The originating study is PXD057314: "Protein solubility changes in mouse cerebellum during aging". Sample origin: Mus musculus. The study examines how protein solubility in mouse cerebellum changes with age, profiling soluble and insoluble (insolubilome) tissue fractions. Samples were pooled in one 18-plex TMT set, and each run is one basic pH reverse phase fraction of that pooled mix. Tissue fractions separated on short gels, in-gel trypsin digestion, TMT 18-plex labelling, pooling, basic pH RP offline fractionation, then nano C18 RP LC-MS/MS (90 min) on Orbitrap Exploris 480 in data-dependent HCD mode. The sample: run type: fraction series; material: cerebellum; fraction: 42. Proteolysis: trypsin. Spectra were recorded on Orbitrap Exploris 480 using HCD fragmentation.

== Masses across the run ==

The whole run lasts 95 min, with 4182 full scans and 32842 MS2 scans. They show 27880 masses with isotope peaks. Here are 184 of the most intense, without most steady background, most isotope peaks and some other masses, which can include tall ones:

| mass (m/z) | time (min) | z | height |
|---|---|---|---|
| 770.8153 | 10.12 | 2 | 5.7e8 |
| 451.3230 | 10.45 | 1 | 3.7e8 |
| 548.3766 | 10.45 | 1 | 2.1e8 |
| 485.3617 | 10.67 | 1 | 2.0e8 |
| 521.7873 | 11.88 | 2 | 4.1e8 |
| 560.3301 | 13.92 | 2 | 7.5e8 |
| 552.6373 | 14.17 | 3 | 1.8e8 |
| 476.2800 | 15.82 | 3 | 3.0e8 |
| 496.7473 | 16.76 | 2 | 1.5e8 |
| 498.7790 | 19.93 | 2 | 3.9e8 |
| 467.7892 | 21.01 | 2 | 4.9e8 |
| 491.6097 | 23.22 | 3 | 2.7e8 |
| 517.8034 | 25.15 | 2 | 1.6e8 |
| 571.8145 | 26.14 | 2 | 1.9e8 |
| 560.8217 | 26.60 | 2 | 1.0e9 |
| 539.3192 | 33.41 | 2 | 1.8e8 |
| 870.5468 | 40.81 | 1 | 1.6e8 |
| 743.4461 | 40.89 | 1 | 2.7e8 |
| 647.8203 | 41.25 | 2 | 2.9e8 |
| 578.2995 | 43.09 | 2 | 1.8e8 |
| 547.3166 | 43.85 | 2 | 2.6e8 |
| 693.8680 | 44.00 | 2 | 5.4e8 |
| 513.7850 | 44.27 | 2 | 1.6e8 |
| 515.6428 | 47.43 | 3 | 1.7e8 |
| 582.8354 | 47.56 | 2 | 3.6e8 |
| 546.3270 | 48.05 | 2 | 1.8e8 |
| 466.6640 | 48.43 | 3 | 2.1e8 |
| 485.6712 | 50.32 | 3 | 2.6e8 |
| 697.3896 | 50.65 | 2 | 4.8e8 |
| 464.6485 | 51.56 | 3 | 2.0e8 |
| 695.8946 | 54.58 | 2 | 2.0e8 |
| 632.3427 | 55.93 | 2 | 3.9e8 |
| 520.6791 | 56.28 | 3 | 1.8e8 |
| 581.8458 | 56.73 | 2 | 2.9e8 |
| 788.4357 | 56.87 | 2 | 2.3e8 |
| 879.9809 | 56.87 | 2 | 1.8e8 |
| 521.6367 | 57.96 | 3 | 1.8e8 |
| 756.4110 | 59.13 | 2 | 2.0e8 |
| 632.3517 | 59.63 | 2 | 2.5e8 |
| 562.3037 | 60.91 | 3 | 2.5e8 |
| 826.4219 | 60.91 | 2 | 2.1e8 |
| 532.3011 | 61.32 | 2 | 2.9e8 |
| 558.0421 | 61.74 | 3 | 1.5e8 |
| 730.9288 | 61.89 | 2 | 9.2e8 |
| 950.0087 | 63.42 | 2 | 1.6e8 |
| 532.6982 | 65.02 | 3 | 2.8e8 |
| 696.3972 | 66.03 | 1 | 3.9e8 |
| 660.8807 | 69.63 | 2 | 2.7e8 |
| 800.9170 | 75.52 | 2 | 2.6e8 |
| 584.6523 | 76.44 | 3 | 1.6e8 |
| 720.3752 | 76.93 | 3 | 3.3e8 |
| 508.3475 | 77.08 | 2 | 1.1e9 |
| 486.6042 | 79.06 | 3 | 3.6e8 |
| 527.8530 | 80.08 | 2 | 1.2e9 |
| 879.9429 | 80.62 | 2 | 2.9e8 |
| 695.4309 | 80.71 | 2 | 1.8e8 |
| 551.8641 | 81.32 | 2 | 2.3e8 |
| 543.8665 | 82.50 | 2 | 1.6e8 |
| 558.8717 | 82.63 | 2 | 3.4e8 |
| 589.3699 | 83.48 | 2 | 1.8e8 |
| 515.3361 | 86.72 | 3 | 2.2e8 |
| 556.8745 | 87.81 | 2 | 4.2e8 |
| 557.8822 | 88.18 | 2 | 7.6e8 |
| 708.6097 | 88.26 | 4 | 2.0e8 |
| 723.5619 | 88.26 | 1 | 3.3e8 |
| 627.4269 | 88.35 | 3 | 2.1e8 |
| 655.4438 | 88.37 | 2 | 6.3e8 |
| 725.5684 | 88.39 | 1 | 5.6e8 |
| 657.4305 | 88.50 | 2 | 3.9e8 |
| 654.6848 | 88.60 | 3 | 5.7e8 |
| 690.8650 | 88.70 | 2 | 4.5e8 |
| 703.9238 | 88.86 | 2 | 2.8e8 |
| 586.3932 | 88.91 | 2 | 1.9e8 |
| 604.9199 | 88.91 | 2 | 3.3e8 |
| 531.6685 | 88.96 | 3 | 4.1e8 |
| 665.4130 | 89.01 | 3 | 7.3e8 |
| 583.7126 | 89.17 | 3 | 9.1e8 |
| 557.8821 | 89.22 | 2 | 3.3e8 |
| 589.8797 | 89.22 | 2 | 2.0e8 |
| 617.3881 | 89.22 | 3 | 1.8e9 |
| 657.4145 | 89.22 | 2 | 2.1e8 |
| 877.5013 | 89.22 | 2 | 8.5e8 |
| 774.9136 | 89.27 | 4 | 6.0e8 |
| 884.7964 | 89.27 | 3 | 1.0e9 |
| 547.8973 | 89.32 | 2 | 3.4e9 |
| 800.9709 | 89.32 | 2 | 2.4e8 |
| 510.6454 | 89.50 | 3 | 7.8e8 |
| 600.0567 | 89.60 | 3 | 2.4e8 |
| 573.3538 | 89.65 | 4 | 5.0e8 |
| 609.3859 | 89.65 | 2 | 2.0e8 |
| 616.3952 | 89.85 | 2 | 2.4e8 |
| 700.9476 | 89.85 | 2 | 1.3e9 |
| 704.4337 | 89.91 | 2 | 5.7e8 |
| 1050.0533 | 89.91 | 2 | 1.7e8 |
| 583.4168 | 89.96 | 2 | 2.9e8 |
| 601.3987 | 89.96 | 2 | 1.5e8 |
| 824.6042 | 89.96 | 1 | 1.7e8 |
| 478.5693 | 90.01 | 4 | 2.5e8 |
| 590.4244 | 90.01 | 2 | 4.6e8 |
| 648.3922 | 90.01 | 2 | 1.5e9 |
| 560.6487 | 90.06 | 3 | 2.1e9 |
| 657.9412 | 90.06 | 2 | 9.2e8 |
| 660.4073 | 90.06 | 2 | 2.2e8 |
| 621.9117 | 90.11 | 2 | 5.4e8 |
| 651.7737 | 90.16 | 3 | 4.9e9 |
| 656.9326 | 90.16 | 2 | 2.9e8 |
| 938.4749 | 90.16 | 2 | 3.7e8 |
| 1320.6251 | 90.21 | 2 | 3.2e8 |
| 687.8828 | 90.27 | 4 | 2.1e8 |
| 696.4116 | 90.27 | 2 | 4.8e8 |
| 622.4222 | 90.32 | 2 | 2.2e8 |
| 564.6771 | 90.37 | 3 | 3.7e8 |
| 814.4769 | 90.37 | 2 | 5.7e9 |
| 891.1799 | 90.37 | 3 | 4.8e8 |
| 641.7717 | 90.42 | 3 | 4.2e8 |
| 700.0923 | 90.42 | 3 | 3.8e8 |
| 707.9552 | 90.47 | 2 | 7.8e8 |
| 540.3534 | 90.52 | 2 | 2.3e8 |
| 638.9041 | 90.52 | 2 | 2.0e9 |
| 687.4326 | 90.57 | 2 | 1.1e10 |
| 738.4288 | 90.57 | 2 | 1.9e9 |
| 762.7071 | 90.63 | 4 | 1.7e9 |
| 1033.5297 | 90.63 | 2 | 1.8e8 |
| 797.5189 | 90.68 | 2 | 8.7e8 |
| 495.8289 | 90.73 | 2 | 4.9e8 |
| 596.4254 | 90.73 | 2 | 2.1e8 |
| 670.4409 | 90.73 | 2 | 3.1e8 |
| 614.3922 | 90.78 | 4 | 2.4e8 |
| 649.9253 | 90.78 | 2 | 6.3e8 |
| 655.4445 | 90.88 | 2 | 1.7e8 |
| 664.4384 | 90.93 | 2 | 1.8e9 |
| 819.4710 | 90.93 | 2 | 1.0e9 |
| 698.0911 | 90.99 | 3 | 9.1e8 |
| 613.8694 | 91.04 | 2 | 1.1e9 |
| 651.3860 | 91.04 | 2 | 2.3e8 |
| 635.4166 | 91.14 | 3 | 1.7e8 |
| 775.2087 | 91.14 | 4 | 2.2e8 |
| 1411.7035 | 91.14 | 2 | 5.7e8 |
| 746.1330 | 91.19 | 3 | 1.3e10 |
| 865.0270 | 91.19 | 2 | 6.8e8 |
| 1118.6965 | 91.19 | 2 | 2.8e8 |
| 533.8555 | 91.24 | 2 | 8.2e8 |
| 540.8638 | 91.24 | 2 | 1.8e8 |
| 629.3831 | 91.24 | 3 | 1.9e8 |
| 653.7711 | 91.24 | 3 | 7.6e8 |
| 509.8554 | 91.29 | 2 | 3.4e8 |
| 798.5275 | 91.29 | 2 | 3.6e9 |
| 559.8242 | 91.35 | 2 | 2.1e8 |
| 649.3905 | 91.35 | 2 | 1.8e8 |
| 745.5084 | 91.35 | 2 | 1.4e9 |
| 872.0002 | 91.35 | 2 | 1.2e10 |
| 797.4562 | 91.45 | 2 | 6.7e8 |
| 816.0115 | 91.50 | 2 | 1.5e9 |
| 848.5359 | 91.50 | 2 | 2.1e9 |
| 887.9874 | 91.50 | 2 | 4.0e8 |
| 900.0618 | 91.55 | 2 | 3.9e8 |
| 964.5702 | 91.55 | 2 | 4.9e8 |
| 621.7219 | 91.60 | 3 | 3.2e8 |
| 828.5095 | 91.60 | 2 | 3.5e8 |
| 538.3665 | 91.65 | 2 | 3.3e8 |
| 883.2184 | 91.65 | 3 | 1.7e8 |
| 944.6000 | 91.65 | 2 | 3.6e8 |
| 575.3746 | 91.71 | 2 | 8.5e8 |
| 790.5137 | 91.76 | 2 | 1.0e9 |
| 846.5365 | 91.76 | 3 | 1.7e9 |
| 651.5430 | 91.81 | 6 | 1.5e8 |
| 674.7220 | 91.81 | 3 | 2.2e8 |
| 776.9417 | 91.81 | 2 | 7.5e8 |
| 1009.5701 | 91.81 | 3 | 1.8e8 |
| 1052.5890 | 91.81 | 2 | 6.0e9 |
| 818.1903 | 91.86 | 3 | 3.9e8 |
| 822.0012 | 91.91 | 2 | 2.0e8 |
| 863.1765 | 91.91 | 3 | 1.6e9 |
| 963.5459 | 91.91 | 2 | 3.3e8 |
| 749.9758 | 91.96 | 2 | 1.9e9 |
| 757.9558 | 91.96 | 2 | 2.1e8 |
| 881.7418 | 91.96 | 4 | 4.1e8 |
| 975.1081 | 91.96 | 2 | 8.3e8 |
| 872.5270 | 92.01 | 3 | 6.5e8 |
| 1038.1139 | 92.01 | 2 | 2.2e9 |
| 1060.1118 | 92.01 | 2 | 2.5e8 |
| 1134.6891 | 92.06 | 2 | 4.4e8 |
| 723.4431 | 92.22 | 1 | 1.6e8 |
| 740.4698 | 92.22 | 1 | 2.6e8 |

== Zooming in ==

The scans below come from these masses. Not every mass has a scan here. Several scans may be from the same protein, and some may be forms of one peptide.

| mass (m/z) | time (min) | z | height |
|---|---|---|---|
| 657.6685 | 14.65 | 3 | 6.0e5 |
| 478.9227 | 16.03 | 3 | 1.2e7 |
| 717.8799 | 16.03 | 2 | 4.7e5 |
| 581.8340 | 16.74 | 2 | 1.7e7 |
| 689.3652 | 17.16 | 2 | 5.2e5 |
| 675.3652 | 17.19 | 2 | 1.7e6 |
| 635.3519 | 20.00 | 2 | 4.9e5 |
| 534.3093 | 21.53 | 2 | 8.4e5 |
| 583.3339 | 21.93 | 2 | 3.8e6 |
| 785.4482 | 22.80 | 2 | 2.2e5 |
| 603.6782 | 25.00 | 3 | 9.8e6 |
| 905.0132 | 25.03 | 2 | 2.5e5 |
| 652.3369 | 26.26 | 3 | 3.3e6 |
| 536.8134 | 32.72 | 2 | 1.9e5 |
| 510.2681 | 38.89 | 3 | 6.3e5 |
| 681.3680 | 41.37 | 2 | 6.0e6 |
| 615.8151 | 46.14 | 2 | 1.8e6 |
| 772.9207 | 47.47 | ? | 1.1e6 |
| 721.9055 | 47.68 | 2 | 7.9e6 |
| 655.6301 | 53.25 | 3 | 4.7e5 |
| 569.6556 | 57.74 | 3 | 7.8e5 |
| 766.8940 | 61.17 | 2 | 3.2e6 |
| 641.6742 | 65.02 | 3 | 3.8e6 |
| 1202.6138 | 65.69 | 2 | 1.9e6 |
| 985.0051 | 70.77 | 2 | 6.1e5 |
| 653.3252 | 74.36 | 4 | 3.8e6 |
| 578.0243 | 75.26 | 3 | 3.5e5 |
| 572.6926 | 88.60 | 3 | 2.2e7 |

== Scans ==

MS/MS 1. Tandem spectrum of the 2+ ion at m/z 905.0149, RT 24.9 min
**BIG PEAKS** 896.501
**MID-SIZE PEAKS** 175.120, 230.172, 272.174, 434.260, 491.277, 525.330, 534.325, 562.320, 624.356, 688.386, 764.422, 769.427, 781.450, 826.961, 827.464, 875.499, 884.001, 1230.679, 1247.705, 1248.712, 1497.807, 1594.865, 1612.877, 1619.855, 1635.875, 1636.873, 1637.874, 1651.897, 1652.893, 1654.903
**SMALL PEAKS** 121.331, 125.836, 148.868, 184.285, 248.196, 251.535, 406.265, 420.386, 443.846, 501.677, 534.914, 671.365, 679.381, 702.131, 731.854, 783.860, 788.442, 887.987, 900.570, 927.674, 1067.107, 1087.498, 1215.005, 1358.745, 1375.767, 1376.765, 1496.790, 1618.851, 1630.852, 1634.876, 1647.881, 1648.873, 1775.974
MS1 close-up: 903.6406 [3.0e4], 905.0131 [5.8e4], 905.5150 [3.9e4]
Top candidate: [+304.2071]-EQPQLQQQPRPR [0.99]
From: Hydroxysteroid dehydrogenase-like protein 2 (Hsdl2, Q2TPA8)
Interpreted peaks: y1 = 175.120, y2 = 272.174, y4 = 525.330, y6 = 781.450, y10 = 1247.705, y10^2 = 624.356, y11 = 1375.767, y11^2 = 688.386, b1 = 434.260, b2 = 562.320, b10^2 = 769.427, y6-NH3 = 764.422, y10-NH3 = 1230.679, y11-NH3 = 1358.745, a1 = 406.265, a2 = 534.325, prec-NH3^2 = 896.501, y10 13C = 1248.712, y11 13C = 1376.765

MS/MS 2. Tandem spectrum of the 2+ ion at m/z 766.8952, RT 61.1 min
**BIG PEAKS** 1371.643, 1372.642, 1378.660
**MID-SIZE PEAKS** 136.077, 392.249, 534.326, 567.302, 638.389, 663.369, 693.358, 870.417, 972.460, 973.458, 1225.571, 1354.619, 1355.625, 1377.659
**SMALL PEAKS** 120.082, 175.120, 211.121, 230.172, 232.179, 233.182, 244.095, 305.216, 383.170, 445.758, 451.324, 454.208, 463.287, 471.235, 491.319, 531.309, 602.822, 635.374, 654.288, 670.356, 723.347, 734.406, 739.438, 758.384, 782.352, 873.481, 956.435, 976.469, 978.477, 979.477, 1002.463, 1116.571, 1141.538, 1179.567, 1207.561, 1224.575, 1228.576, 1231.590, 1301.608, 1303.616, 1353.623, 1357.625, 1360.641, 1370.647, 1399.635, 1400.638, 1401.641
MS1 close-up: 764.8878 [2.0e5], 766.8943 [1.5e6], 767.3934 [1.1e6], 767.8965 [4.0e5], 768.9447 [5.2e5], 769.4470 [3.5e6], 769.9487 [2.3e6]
Top candidate: [+304.2071]-SAAEARQDAYF [0.99]
From: TBC1 domain family member 10B (Tbc1d10b, Q8BHL3)
Interpreted peaks: y7 = 870.417, y10 = 1141.538, b1 = 392.249, b2 = 463.287, b3 = 534.326, b4 = 663.369, b5 = 734.406, b6^2 = 445.758, b8^2 = 567.302, b9^2 = 602.822, y6-NH3 = 782.352, b6-NH3 = 873.481, b8-NH3 = 1116.571, a4 = 635.374, prec-NH3^2 = 758.384, internal-ARQD = 471.235, imm. F = 120.082, imm. Y = 136.077, cleaved tag = 305.216

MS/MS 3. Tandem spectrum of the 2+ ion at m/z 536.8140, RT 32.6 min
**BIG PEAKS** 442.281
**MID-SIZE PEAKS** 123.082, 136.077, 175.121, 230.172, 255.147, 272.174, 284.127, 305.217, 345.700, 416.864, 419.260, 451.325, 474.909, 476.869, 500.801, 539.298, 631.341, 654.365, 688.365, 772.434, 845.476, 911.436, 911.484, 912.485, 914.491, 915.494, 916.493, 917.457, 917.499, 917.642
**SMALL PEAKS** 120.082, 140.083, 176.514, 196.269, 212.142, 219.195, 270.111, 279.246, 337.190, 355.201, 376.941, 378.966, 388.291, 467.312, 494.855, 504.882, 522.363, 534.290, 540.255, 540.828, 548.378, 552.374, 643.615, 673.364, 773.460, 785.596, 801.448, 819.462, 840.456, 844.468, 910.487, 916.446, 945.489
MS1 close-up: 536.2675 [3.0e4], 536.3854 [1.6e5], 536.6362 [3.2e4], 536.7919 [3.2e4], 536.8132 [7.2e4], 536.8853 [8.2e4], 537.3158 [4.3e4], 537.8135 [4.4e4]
Top candidate: [+304.2071]-NPDGIPR [0.65]
From: Protein PTHB1 (Bbs9, Q811G0), if the peptide is right
Interpreted peaks: y1 = 175.121, y2 = 272.174, y4 = 442.281, y6 = 654.365, b1 = 419.260, b3 = 631.341, b4 = 688.365, b5 = 801.448, y2-NH3 = 255.147, y5-H2O = 539.298, a5 = 773.460, internal-PDG = 270.111, cleaved tag = 305.217

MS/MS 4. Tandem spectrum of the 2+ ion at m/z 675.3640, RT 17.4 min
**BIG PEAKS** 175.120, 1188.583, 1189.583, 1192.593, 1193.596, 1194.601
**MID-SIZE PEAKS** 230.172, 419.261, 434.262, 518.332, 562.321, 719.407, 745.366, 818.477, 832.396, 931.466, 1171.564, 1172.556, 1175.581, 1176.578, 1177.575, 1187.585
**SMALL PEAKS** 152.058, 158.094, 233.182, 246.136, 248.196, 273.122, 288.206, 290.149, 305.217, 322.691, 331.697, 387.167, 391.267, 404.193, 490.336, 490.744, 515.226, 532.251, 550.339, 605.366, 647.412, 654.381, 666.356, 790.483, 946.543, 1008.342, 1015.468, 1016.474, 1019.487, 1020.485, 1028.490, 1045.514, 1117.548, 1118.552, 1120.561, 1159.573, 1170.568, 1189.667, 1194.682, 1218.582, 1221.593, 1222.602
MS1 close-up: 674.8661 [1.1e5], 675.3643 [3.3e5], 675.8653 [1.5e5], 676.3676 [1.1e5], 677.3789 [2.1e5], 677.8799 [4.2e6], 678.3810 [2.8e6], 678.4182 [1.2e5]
Top candidate: [+304.2071]-NVSGGVQNDR [0.99]
From: Mitochondrial Rho GTPase 2 (Rhot2, Q8JZN7)
Interpreted peaks: y1 = 175.120, y2 = 290.149, y3 = 404.193, y4 = 532.251, y7 = 745.366, y8 = 832.396, y9 = 931.466, b1 = 419.261, b2 = 518.332, b3 = 605.366, b5 = 719.407, b6 = 818.477, b7 = 946.543, y1-NH3 = 158.094, y2-NH3 = 273.122, y3-NH3 = 387.167, y4-NH3 = 515.226, a1 = 391.267, a2 = 490.336, a6 = 790.483, prec-H2O^2 = 666.356, cleaved tag = 305.217

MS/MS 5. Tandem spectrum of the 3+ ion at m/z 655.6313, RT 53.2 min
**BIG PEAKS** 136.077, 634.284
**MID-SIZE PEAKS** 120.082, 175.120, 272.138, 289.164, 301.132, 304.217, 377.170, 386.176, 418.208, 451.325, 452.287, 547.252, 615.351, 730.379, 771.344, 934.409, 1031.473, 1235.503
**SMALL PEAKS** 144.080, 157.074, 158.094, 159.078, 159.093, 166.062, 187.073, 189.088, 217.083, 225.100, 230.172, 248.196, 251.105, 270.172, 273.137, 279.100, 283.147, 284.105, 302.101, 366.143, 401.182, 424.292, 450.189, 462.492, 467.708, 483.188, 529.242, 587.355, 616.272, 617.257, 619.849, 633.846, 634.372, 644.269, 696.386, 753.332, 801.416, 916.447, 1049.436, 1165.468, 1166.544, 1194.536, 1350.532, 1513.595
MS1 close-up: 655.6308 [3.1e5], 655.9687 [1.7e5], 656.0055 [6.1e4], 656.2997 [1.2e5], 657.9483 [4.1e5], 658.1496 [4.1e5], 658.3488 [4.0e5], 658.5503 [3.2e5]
Top candidate: [+304.2071]-FYDADDYHSEENR [0.99]
From: Probable gluconokinase (Idnk, Q8R0J8)
Interpreted peaks: y1 = 175.120, y2 = 289.164, y3 = 418.208, y4 = 547.252, y5 = 634.284, y6 = 771.344, y6^2 = 386.176, y7 = 934.409, y7^2 = 467.708, y8 = 1049.436, y10 = 1235.503, y11 = 1350.532, y12 = 1513.595, b1 = 452.287, b2 = 615.351, b3 = 730.379, b4 = 801.416, b5 = 916.447, b6 = 1031.473, b7 = 1194.536, y1-NH3 = 158.094, y2-NH3 = 272.138, y3-NH3 = 401.182, y4-H2O = 529.242, y5-H2O = 616.272, y5-NH3 = 617.257, y6-H2O = 753.332, y6-H2O^2 = 377.170, a1 = 424.292, a2 = 587.355, a7 = 1166.544, internal-DA-CO = 159.078, internal-DA = 187.073, internal-SE-CO = 189.088, internal-SE = 217.083, internal-HS = 225.100, internal-YD-CO = 251.105, internal-YH-CO = 273.137, internal-YD = 279.100, internal-YH = 301.132, internal-DAD = 302.101, internal-HSEE = 483.188, imm. F = 120.082, imm. Y = 136.077

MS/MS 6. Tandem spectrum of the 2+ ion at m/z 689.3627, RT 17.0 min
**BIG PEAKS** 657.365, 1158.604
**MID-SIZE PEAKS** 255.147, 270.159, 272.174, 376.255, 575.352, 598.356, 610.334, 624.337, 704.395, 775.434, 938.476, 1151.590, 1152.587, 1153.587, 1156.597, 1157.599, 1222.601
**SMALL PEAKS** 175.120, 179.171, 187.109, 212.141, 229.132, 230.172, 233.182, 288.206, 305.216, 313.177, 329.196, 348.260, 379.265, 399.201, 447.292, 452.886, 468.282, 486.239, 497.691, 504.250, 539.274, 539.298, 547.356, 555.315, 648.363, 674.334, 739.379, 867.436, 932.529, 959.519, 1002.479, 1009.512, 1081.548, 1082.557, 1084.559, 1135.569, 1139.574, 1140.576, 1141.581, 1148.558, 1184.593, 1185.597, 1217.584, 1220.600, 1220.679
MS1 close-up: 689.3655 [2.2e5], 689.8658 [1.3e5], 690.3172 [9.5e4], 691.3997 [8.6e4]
Top candidate: [+304.2071]-AAQEAPSM[+15.9949]PR [0.99]
From: 2-aminoethanethiol dioxygenase (Ado, A0AA74KTB8)
Interpreted peaks: y1 = 175.120, y2 = 272.174, y6 = 674.334, y9 = 1002.479, b1 = 376.255, b2 = 447.292, b3 = 575.352, b4 = 704.395, b5 = 775.434, b7 = 959.519, y2-NH3 = 255.147, y5-CH4SO = 539.298, y6-CH4SO = 610.334, y7-CH4SO = 739.379, y8-CH4SO = 867.436, y9-CH4SO = 938.476, b9-H2O = 1185.597, a1 = 348.260, a3 = 547.356, prec-CH4SO^2 = 657.365, cleaved tag = 305.216

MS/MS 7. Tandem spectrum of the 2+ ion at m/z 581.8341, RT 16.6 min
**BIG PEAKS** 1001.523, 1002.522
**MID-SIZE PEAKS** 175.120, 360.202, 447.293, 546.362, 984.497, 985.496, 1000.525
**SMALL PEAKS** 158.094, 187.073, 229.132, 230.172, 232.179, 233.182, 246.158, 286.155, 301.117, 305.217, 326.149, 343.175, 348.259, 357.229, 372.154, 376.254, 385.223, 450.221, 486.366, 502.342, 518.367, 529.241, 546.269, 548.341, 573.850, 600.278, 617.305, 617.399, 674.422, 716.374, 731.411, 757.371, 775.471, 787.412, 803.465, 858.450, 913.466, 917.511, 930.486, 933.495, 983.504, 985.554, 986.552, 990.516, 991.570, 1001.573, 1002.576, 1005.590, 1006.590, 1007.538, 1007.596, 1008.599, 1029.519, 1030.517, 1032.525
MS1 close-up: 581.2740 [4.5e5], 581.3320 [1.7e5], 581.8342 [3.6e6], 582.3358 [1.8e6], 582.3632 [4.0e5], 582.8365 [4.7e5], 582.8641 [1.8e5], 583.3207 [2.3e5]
Top candidate: [+304.2071]-AAVAGENAR [0.99]
From: RNA-binding Raly-like protein (Ralyl, Q8BTF8)
Interpreted peaks: y1 = 175.120, y2 = 246.158, y3 = 360.202, y5 = 546.269, y6 = 617.305, y7 = 716.374, y8 = 787.412, b1 = 376.254, b2 = 447.293, b3 = 546.362, b4 = 617.399, b5 = 674.422, b6 = 803.465, b7 = 917.511, y1-NH3 = 158.094, y2-NH3 = 229.132, y3-NH3 = 343.175, y5-NH3 = 529.241, y6-NH3 = 600.278, a1 = 348.259, a3 = 518.367, a6 = 775.471, internal-GEN = 301.117, internal-AGEN = 372.154, cleaved tag = 305.217

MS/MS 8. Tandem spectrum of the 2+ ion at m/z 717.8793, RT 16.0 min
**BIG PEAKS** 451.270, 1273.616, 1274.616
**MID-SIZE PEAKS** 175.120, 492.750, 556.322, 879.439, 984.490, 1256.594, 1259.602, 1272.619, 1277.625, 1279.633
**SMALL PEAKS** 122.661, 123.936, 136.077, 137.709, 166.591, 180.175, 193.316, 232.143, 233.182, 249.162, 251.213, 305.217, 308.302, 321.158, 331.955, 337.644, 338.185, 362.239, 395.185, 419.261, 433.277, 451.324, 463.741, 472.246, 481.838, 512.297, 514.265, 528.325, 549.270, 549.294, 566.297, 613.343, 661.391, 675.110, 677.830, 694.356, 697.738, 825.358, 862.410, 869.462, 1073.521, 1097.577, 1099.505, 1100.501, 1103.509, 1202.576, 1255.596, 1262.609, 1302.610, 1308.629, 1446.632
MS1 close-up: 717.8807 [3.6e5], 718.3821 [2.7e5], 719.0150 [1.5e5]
Top candidate: [+304.2071]-GGHGQQDLYR [0.99]
From: TBC1 domain family member 10B (Tbc1d10b, Q8BHL3)
Interpreted peaks: y1 = 175.120, y2 = 338.185, y3 = 451.270, y4 = 566.297, y5 = 694.356, y7 = 879.439, y9 = 1073.521, b1 = 362.239, b2 = 419.261, b3 = 556.322, b4 = 613.343, b6 = 869.462, b7 = 984.490, b7^2 = 492.750, b8 = 1097.577, b8^2 = 549.294, y2-NH3 = 321.158, y4-NH3 = 549.270, y7-NH3 = 862.410, a3 = 528.325, imm. Y = 136.077, cleaved tag = 305.217

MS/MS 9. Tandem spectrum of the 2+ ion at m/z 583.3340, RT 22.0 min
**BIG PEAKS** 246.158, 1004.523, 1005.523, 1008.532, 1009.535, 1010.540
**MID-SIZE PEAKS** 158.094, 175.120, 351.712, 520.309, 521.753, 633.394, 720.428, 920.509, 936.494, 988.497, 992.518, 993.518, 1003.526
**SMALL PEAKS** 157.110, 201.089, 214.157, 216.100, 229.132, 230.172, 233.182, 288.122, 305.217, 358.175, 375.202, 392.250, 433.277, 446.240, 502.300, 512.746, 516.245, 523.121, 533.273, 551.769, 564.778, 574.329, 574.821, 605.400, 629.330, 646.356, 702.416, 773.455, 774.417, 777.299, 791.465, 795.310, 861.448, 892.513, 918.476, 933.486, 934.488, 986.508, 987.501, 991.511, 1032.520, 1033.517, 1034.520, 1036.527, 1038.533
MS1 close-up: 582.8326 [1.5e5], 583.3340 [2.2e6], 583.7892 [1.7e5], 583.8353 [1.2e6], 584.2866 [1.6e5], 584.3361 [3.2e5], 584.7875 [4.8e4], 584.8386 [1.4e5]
Top candidate: [+304.2071]-SQISAEAR [0.99]
From: Girdin (Ccdc88a, Q5SNZ0)
Interpreted peaks: y1 = 175.120, y2 = 246.158, y3 = 375.202, y4 = 446.240, y5 = 533.273, y6 = 646.356, y7 = 774.417, b1 = 392.250, b2 = 520.309, b3 = 633.394, b4 = 720.428, b5 = 791.465, b6 = 920.509, y1-H2O = 157.110, y1-NH3 = 158.094, y2-NH3 = 229.132, y3-NH3 = 358.175, y5-NH3 = 516.245, y6-NH3 = 629.330, b2-H2O = 502.300, b4-H2O = 702.416, b5-H2O = 773.455, a3 = 605.400, a6 = 892.513, prec-H2O^2 = 574.329, prec-NH3^2 = 574.821, internal-SAE = 288.122, cleaved tag = 305.217

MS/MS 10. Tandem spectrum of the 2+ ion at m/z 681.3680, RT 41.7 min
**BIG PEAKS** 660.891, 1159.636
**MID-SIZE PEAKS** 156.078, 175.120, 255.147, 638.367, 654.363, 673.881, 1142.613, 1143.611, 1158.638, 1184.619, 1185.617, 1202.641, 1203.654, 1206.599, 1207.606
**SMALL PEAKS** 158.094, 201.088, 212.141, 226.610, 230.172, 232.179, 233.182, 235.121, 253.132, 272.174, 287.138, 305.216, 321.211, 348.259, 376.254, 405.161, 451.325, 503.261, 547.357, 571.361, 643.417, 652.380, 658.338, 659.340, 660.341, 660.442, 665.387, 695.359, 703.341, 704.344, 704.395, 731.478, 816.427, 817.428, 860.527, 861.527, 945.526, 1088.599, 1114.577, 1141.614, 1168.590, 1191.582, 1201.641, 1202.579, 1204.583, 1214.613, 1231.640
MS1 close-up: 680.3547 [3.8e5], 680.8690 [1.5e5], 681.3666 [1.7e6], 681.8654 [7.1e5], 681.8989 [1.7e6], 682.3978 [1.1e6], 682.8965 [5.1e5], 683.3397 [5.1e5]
Against scan 6, this peptide measures about 15.99 Da lighter. Shared peaks include that scan's b1, b4, y1 and y2. Shifted by that mass: that scan's y6 to 658.338.
Top candidate: [+304.2071]-AAQEAPSMPR [0.90]
From: 2-aminoethanethiol dioxygenase (Ado, A0AA74KTB8)
Interpreted peaks: y1 = 175.120, y2 = 272.174, y6 = 658.338, b1 = 376.254, b4 = 704.395, y1-NH3 = 158.094, y2-NH3 = 255.147, a1 = 348.259, a3 = 547.357, cleaved tag = 305.216

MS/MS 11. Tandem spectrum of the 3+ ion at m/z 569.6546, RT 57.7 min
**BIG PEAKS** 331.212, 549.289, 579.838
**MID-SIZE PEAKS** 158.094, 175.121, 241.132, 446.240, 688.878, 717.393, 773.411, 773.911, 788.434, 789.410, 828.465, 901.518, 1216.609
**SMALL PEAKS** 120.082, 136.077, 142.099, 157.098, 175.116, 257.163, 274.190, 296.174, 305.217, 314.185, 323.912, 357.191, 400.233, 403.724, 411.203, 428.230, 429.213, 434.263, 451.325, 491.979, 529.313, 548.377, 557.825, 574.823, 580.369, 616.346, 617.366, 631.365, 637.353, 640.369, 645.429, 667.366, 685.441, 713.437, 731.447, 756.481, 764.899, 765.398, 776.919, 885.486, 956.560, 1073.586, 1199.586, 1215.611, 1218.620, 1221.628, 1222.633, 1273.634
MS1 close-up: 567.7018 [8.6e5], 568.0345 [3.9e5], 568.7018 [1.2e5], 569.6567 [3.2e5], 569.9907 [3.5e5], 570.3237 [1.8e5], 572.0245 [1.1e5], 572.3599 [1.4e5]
Top candidate: [+304.2071]-EDTRLATGLDGVR [0.99]
From: Opioid binding protein/cell adhesion molecule-like (Opcml, G5E8G3)
Interpreted peaks: y1 = 175.121, y2 = 274.190, y3 = 331.212, y4 = 446.240, y6 = 616.346, y7 = 717.393, y8 = 788.434, y9 = 901.518, y10^2 = 529.313, y11^2 = 579.838, y12^2 = 637.353, b1 = 434.263, b2 = 549.289, b4^2 = 403.724, b8^2 = 574.823, b9^2 = 631.365, b10^2 = 688.878, y1-NH3 = 158.094, y2-NH3 = 257.163, y3-NH3 = 314.185, y4-H2O = 428.230, y4-NH3 = 429.213, b4-NH3 = 789.410, internal-GV = 157.098, cleaved tag = 305.217

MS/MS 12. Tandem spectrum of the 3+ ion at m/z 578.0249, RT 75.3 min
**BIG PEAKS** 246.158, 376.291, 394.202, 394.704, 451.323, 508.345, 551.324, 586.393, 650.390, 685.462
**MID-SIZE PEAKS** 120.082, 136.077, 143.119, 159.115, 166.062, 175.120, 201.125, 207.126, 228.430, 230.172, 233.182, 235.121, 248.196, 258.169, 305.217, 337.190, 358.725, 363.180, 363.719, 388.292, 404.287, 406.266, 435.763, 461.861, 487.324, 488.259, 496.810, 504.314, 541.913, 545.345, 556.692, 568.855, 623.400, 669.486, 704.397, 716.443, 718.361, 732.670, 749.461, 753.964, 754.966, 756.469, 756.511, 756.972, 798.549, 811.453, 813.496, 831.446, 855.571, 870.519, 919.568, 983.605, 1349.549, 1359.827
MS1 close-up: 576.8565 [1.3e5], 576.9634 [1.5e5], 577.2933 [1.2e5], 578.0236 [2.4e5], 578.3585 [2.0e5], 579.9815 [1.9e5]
Top candidate: [+304.2071]-VM[+15.9949]VVLGPHAGK[+304.2071] [0.99]
From: G-patch domain and KOW motifs-containing protein (Gpkow, Q56A08)
Interpreted peaks: y1 = 451.323, y2 = 508.345, y4 = 716.443, y4^2 = 358.725, y5 = 813.496, y6 = 870.519, y6^2 = 435.763, y7 = 983.605, b1 = 404.287, b2 = 551.324, b3 = 650.390, b4 = 749.461, b6 = 919.568, b2-CH4SO = 487.324, b3-CH4SO = 586.393, b4-CH4SO = 685.462, b5-CH4SO = 798.549, b6-CH4SO = 855.571, a1 = 376.291, prec-CH4SO^3 = 556.692, internal-GPHA = 363.180, cleaved tag = 305.217

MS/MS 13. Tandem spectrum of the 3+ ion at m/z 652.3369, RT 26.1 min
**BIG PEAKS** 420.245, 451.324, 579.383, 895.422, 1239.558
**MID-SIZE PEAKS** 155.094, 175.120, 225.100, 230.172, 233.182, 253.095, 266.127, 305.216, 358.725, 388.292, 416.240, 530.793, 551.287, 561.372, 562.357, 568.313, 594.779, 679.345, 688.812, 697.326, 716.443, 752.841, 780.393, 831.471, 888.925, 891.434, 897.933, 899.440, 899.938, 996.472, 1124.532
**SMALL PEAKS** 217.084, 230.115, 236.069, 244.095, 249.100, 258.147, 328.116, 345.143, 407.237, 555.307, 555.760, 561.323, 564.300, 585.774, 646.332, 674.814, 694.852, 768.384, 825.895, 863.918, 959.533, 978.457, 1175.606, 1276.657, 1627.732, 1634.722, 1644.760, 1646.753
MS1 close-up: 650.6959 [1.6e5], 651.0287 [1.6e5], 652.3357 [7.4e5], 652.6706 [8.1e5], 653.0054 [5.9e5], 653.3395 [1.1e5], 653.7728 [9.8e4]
Top candidate: [+304.2071]-DMQTDTQDHQK[+304.2071] [0.99]
From: NCK-interacting protein with SH3 domain (Nckipsd, Q9ESJ4)
Interpreted peaks: y1 = 451.324, y2 = 579.383, y3 = 716.443, y3^2 = 358.725, y4 = 831.471, y4^2 = 416.240, y5 = 959.533, y6^2 = 530.793, y7 = 1175.606, y8 = 1276.657, y10^2 = 768.384, b1 = 420.245, b2 = 551.287, b3 = 679.345, b4 = 780.393, b5 = 895.422, b6 = 996.472, b7 = 1124.532, b8 = 1239.558, b9^2 = 688.812, b10^2 = 752.841, y2-H2O = 561.372, y2-NH3 = 562.357, y4-H2O^2 = 407.237, b6-H2O = 978.457, prec-H2O^3 = 646.332, internal-TD = 217.084, internal-DH-CO = 225.100, internal-QT = 230.115, internal-QD = 244.095, internal-DH = 253.095, internal-HQ = 266.127, internal-QTD = 345.143, cleaved tag = 305.216

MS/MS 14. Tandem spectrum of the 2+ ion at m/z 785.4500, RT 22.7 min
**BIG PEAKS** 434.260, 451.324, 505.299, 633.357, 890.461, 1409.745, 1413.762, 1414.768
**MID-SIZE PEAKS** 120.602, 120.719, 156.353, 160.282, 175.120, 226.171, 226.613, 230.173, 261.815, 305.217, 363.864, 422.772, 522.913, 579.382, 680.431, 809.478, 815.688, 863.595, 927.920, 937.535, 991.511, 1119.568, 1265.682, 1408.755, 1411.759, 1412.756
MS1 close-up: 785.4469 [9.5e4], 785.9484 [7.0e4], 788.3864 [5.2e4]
Top candidate: [+304.2071]-EAQQETQK[+304.2071] [0.99]
From: SH3 domain-binding protein 5-like (Sh3bp5l, Q99LH9)
Interpreted peaks: y1 = 451.324, y2 = 579.382, y3 = 680.431, y4 = 809.478, y5 = 937.535, b1 = 434.260, b2 = 505.299, b3 = 633.357, b5 = 890.461, b6 = 991.511, b7 = 1119.568, cleaved tag = 305.217

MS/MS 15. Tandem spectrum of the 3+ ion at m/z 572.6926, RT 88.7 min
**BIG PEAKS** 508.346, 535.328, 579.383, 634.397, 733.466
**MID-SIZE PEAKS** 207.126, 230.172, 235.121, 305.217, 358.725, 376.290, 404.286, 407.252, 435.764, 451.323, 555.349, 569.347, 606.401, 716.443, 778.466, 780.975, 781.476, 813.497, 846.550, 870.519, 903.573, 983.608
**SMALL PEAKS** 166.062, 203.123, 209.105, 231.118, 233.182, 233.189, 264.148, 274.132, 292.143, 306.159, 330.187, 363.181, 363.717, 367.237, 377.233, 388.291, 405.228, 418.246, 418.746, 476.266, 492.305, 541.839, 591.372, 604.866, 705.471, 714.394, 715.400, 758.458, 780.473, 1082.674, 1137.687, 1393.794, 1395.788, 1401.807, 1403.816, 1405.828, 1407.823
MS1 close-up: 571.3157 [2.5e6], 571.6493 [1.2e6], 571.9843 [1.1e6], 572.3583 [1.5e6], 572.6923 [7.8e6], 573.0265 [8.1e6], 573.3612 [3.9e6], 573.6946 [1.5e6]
Against scan 12, this peptide measures about 16.00 Da lighter. The peaks in common include scan 12's y1, y2, y4, y4^2, y5, y6, y6^2 and y7. Moved by the same mass: scan 12's b2 to 535.328, b3 to 634.397, b4 to 733.466, b6 to 903.573.
Top candidate: [+304.2071]-VMVVLGPHAGK[+304.2071] [0.99]
From: G-patch domain and KOW motifs-containing protein (Gpkow, Q56A08)
Interpreted peaks: y1 = 451.323, y2 = 508.346, y3 = 579.383, y4 = 716.443, y4^2 = 358.725, y5 = 813.497, y5^2 = 407.252, y6 = 870.519, y6^2 = 435.764, y7 = 983.608, y7^2 = 492.305, y8 = 1082.674, y8^2 = 541.839, y9^2 = 591.372, b1 = 404.286, b2 = 535.328, b3 = 634.397, b4 = 733.466, b5 = 846.550, b6 = 903.573, b8 = 1137.687, b8^2 = 569.347, b9^2 = 604.866, a1 = 376.290, a3 = 606.401, a4 = 705.471, internal-MV-CO = 203.123, internal-PH-CO = 207.126, internal-HA = 209.105, internal-MV = 231.118, internal-PH = 235.121, internal-GPH = 292.143, internal-PHA = 306.159, internal-MVV = 330.187, internal-GPHA = 363.181, internal-VLGP = 367.237, internal-LGPH = 405.228, cleaved tag = 305.217

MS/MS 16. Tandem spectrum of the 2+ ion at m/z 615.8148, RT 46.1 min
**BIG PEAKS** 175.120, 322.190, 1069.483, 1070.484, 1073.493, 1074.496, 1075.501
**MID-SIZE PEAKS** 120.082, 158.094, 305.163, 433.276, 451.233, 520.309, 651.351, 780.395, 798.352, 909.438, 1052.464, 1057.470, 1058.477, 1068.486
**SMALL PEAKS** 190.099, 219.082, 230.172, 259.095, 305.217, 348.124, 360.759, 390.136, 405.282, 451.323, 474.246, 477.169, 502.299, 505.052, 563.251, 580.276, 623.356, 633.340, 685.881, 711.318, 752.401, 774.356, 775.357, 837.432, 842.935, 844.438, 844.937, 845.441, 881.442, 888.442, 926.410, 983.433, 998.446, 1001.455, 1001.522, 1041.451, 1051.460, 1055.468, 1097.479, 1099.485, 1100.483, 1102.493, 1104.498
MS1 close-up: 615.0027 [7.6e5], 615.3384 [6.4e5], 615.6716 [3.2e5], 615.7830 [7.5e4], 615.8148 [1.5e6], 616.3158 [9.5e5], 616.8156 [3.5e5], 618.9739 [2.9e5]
Top candidate: [+304.2071]-QSMEEFR [0.99]
From: Integrator complex subunit 7 (Ints7, Q7TQK1)
Interpreted peaks: y1 = 175.120, y2 = 322.190, y3 = 451.233, y4 = 580.276, y5 = 711.318, y6 = 798.352, b1 = 433.276, b2 = 520.309, b3 = 651.351, b4 = 780.395, b5 = 909.438, y1-NH3 = 158.094, y2-NH3 = 305.163, y4-NH3 = 563.251, b2-H2O = 502.299, b3-H2O = 633.340, a1 = 405.282, a3 = 623.356, a4 = 752.401, a5 = 881.442, internal-SME = 348.124, internal-MEE = 390.136, internal-SMEE = 477.169, imm. F = 120.082, cleaved tag = 305.217

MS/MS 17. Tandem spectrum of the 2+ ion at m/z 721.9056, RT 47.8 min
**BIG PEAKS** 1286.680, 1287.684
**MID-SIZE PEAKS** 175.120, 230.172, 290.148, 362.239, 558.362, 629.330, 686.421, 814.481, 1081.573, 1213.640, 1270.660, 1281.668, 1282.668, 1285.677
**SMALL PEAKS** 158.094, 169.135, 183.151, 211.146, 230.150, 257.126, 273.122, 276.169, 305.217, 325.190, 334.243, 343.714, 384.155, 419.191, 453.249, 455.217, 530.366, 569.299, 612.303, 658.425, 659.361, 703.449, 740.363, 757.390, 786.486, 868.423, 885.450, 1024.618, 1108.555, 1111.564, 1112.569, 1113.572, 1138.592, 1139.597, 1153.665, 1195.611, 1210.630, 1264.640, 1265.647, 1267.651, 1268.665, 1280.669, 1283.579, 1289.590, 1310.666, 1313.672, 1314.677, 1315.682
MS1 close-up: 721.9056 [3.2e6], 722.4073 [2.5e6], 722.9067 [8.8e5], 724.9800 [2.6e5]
Top candidate: [+304.2071]-GPVQQPLEDR [0.99]
From: Eukaryotic translation initiation factor 4 gamma, 3 (Eif4g3, A0AAA9WW03)
Interpreted peaks: y1 = 175.120, y2 = 290.148, y3 = 419.191, y5 = 629.330, y6 = 757.390, y7 = 885.450, y9 = 1081.573, b1 = 362.239, b3 = 558.362, b4 = 686.421, b5 = 814.481, b7 = 1024.618, b8 = 1153.665, y1-NH3 = 158.094, y2-NH3 = 273.122, y5-NH3 = 612.303, y6-NH3 = 740.363, y7-NH3 = 868.423, a1 = 334.243, a3 = 530.366, a4 = 658.425, a5 = 786.486, internal-PVQ = 325.190, internal-PVQQ = 453.249, internal-PLED = 455.217, cleaved tag = 305.217

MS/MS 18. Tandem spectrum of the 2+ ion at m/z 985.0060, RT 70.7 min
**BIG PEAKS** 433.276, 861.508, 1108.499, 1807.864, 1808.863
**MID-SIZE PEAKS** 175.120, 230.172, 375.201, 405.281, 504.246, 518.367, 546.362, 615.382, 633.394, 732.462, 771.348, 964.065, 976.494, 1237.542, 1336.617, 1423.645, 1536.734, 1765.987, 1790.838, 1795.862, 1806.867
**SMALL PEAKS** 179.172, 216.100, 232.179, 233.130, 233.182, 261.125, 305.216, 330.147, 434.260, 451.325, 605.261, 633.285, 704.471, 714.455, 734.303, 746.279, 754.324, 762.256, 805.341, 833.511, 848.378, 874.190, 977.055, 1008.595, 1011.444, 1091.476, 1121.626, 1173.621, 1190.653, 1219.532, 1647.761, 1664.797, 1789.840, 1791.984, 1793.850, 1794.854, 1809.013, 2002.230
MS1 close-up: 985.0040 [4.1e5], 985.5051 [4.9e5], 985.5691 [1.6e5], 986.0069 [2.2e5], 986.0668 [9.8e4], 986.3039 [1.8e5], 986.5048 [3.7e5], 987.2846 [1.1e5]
Top candidate: [+304.2071]-QLSVEPYSQEEAER [0.99]
From: Zinc finger protein 593 (Znf593, Q9DB42)
Interpreted peaks: y1 = 175.120, y3 = 375.201, y4 = 504.246, y5 = 633.285, y7 = 848.378, y8 = 1011.444, y9 = 1108.499, y10 = 1237.542, y11 = 1336.617, y12 = 1423.645, y13 = 1536.734, b1 = 433.276, b2 = 546.362, b3 = 633.394, b4 = 732.462, b5 = 861.508, b7 = 1121.626, y9-NH3 = 1091.476, y10-H2O = 1219.532, b3-H2O = 615.382, b4-H2O = 714.455, b8-H2O = 1190.653, a1 = 405.281, a2 = 518.367, a4 = 704.471, a5 = 833.511, prec-NH3^2 = 976.494, internal-SQ = 216.100, internal-PY-CO = 233.130, internal-PY = 261.125, internal-PYSQE = 605.261, internal-PYSQEE = 734.303, cleaved tag = 305.216

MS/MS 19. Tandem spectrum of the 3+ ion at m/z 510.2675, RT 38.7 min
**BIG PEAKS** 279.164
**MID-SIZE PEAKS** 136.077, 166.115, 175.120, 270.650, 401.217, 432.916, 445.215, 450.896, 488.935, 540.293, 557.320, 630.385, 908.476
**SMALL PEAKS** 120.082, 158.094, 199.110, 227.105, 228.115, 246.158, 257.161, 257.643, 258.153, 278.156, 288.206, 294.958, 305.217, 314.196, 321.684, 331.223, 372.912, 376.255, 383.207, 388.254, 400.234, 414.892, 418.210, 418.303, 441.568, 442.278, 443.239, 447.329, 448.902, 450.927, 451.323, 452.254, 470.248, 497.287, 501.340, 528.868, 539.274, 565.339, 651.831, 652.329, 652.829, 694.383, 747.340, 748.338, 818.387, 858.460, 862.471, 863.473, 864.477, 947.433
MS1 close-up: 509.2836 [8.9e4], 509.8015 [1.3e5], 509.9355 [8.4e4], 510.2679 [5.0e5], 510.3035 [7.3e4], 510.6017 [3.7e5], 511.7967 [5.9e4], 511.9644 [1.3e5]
Top candidate: [+304.2071]-M[+15.9949]IEYDPERR [0.99]
From: H/ACA ribonucleoprotein complex subunit DKC1 (Dkc1, Q9ESX5)
Interpreted peaks: y1 = 175.120, y2 = 331.223, y2^2 = 166.115, y4 = 557.320, y4^2 = 279.164, y6^2 = 418.210, y8^2 = 539.274, b1 = 452.254, b2 = 565.339, b3 = 694.383, y1-NH3 = 158.094, y2-NH3 = 314.196, y3-NH3 = 443.239, y4-NH3 = 540.293, y4-NH3^2 = 270.650, y6-NH3 = 818.387, y7-NH3 = 947.433, b2-CH4SO = 501.340, b3-CH4SO = 630.385, b5-CH4SO = 908.476, prec-CH4SO^3 = 488.935, internal-PE-CO = 199.110, internal-PE = 227.105, internal-PER = 383.207, imm. Y = 136.077, cleaved tag = 305.217

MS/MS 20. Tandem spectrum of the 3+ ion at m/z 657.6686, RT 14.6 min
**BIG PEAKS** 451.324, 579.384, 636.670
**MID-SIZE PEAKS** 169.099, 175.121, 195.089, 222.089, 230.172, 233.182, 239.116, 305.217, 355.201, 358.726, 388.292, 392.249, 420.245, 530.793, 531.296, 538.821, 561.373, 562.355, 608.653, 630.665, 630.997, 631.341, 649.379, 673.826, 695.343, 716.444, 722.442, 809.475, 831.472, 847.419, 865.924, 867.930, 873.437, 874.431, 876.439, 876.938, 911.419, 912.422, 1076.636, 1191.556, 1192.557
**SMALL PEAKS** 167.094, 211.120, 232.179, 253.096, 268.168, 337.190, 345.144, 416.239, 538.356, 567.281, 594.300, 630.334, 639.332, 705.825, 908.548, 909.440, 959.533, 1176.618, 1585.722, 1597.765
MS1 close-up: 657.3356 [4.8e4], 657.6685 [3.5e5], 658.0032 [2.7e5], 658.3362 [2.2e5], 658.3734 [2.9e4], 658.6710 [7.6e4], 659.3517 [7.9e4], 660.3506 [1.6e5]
Against scan 13, the neutral mass is about 16.00 Da heavier. The peaks in common include scan 13's y1, y2, y3, y3^2, y4, y4^2, y5 and y6^2. Shifted by that mass: that scan's b2 to 567.281, b3 to 695.343, b5 to 911.419.
Top candidate: [+304.2071]-DM[+15.9949]QTDTQDHQK[+304.2071] [0.99]
From: NCK-interacting protein with SH3 domain (Nckipsd, Q9ESJ4)
Interpreted peaks: y1 = 451.324, y2 = 579.384, y3 = 716.444, y3^2 = 358.726, y4 = 831.472, y4^2 = 416.239, y5 = 959.533, y6^2 = 530.793, b1 = 420.245, b2 = 567.281, b3 = 695.343, b5 = 911.419, y2-H2O = 561.373, y2-NH3 = 562.355, b3-CH4SO = 631.341, b5-CH4SO = 847.419, b8-CH4SO = 1191.556, a1 = 392.249, internal-QTD = 345.144, cleaved tag = 305.217, y6^2 13C = 531.296, b5 13C = 912.422, b8-CH4SO 13C = 1192.557

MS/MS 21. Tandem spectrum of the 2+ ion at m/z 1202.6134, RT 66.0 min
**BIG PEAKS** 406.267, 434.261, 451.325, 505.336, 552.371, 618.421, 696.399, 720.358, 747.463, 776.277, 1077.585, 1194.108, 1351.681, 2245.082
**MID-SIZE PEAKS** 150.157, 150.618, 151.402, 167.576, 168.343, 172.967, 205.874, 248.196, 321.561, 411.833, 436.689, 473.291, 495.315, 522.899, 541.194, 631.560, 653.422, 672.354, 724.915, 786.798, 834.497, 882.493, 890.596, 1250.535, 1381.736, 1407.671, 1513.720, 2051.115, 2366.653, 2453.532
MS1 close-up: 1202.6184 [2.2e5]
Top candidate: [+304.2071]-TVLESGGETGDGDNDTTK[+304.2071] [0.99]
From: H/ACA ribonucleoprotein complex subunit DKC1 (Dkc1, Q9ESX5)
Interpreted peaks: y1 = 451.325, y2 = 552.371, y3 = 653.422, y5 = 882.493, y12 = 1513.720, b1 = 406.267, b2 = 505.336, b3 = 618.421, b4 = 747.463, b5 = 834.497, b8 = 1077.585, prec-NH3^2 = 1194.108

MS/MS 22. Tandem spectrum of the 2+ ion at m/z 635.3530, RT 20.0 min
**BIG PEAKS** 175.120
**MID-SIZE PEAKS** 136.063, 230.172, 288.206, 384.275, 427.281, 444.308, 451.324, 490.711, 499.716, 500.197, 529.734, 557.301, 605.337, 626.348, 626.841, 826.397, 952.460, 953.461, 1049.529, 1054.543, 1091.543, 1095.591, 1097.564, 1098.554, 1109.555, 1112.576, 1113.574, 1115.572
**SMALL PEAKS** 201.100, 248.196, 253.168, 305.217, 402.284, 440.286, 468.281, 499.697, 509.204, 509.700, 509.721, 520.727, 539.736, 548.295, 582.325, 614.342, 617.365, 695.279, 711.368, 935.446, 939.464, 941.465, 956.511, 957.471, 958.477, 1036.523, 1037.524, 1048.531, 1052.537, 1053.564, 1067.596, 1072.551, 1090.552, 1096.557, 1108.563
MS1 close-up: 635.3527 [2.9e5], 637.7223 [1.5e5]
Top candidate: [+304.2071]-YNEDIRR [0.90]
From: Mitochondrial fission 1 protein (Fis1, Q9CQ92)
Interpreted peaks: y1 = 175.120, y3 = 444.308, b1 = 468.281, b2 = 582.325, b3 = 711.368, b4 = 826.397, b6 = 1095.591, b6^2 = 548.295, y3-NH3 = 427.281, a1 = 440.286, prec-H2O^2 = 626.348, prec-NH3^2 = 626.841, cleaved tag = 305.217

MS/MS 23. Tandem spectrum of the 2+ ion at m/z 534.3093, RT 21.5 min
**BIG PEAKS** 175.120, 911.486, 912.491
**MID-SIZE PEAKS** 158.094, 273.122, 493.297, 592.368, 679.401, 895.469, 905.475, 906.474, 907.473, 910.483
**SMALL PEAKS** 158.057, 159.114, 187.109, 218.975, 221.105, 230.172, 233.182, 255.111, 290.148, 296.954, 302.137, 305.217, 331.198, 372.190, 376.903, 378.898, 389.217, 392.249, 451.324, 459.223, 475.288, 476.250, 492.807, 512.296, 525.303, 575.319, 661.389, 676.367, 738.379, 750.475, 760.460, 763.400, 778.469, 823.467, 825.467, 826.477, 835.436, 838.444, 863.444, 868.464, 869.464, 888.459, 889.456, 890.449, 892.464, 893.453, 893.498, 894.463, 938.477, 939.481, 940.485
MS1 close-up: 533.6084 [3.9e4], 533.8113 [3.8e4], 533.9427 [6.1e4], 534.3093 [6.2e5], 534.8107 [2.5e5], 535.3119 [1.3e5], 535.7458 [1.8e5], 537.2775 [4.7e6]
Top candidate: [+304.2071]-STVSVDR [0.99]
From: Solute carrier family 22 member 4 (Slc22a4, Q9Z306)
Interpreted peaks: y1 = 175.120, y2 = 290.148, y3 = 389.217, y4 = 476.250, y5 = 575.319, y6 = 676.367, b1 = 392.249, b2 = 493.297, b3 = 592.368, b4 = 679.401, b5 = 778.469, b6 = 893.498, y1-NH3 = 158.094, y2-NH3 = 273.122, y3-NH3 = 372.190, y4-NH3 = 459.223, b2-H2O = 475.288, b4-H2O = 661.389, b5-H2O = 760.460, a5 = 750.475, prec-H2O^2 = 525.303, internal-SVD = 302.137, cleaved tag = 305.217

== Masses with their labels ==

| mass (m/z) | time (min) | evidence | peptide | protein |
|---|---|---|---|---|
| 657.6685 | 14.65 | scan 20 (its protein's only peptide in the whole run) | [+304.2071]-DM[+15.9949]QTDTQDHQK[+304.2071] | Nckipsd (rests on one peptide) |
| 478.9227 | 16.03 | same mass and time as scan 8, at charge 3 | [+304.2071]-GGHGQQDLYR | Tbc1d10b |
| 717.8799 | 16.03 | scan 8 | [+304.2071]-GGHGQQDLYR | Tbc1d10b |
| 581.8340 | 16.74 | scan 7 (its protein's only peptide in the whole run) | [+304.2071]-AAVAGENAR | Ralyl (rests on one peptide) |
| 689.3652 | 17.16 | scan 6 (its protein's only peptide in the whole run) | [+304.2071]-AAQEAPSM[+15.9949]PR | Ado (rests on one peptide) |
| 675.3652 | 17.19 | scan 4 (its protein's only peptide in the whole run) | [+304.2071]-NVSGGVQNDR | Rhot2 (rests on one peptide) |
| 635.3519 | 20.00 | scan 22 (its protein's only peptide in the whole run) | [+304.2071]-YNEDIRR | Fis1 (rests on one peptide) |
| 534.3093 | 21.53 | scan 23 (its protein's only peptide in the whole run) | [+304.2071]-STVSVDR | Slc22a4 (rests on one peptide) |
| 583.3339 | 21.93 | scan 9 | [+304.2071]-SQISAEAR | Ccdc88a |
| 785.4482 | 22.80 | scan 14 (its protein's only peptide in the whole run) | [+304.2071]-EAQQETQK[+304.2071] | Sh3bp5l (rests on one peptide) |
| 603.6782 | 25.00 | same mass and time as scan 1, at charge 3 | [+304.2071]-EQPQLQQQPRPR | Hsdl2 |
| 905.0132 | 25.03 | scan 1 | [+304.2071]-EQPQLQQQPRPR | Hsdl2 |
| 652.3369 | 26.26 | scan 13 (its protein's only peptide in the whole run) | [+304.2071]-DMQTDTQDHQK[+304.2071] | Nckipsd (rests on one peptide) |
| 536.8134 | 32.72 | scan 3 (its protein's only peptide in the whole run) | [+304.2071]-NPDGIPR (uncertain) | Bbs9, if the peptide is right (rests on one peptide) |
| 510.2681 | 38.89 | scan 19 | [+304.2071]-M[+15.9949]IEYDPERR | Dkc1 |
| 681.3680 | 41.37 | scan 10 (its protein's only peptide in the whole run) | [+304.2071]-AAQEAPSMPR | Ado (rests on one peptide) |
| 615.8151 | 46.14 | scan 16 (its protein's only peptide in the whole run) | [+304.2071]-QSMEEFR | Ints7 (rests on one peptide) |
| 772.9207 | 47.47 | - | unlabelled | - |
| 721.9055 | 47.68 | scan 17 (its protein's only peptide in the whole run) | [+304.2071]-GPVQQPLEDR | Eif4g3 (rests on one peptide) |
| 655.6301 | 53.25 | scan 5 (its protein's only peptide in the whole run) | [+304.2071]-FYDADDYHSEENR | Idnk (rests on one peptide) |
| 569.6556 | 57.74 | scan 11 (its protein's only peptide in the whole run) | [+304.2071]-EDTRLATGLDGVR | Opcml (rests on one peptide) |
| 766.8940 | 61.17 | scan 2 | [+304.2071]-SAAEARQDAYF | Tbc1d10b |
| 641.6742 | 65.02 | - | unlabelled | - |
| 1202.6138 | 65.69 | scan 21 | [+304.2071]-TVLESGGETGDGDNDTTK[+304.2071] | Dkc1 |
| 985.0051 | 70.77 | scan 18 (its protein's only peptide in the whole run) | [+304.2071]-QLSVEPYSQEEAER | Znf593 (rests on one peptide) |
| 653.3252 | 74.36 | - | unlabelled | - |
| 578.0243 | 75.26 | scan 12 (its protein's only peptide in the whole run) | [+304.2071]-VM[+15.9949]VVLGPHAGK[+304.2071] | Gpkow (rests on one peptide) |
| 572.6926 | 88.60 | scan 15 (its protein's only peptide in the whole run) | [+304.2071]-VMVVLGPHAGK[+304.2071] | Gpkow (rests on one peptide) |

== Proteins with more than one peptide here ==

- Scans 2 and 8: 2 peptides of TBC1 domain family member 10B (Tbc1d10b, Q8BHL3). These scans cover residues 407-416 and 788-798 of its 798 residues.
- Scans 19 and 21: 2 peptides of H/ACA ribonucleoprotein complex subunit DKC1 (Dkc1, Q9ESX5). These scans cover residues 204-212 and 477-494 of its 509 residues.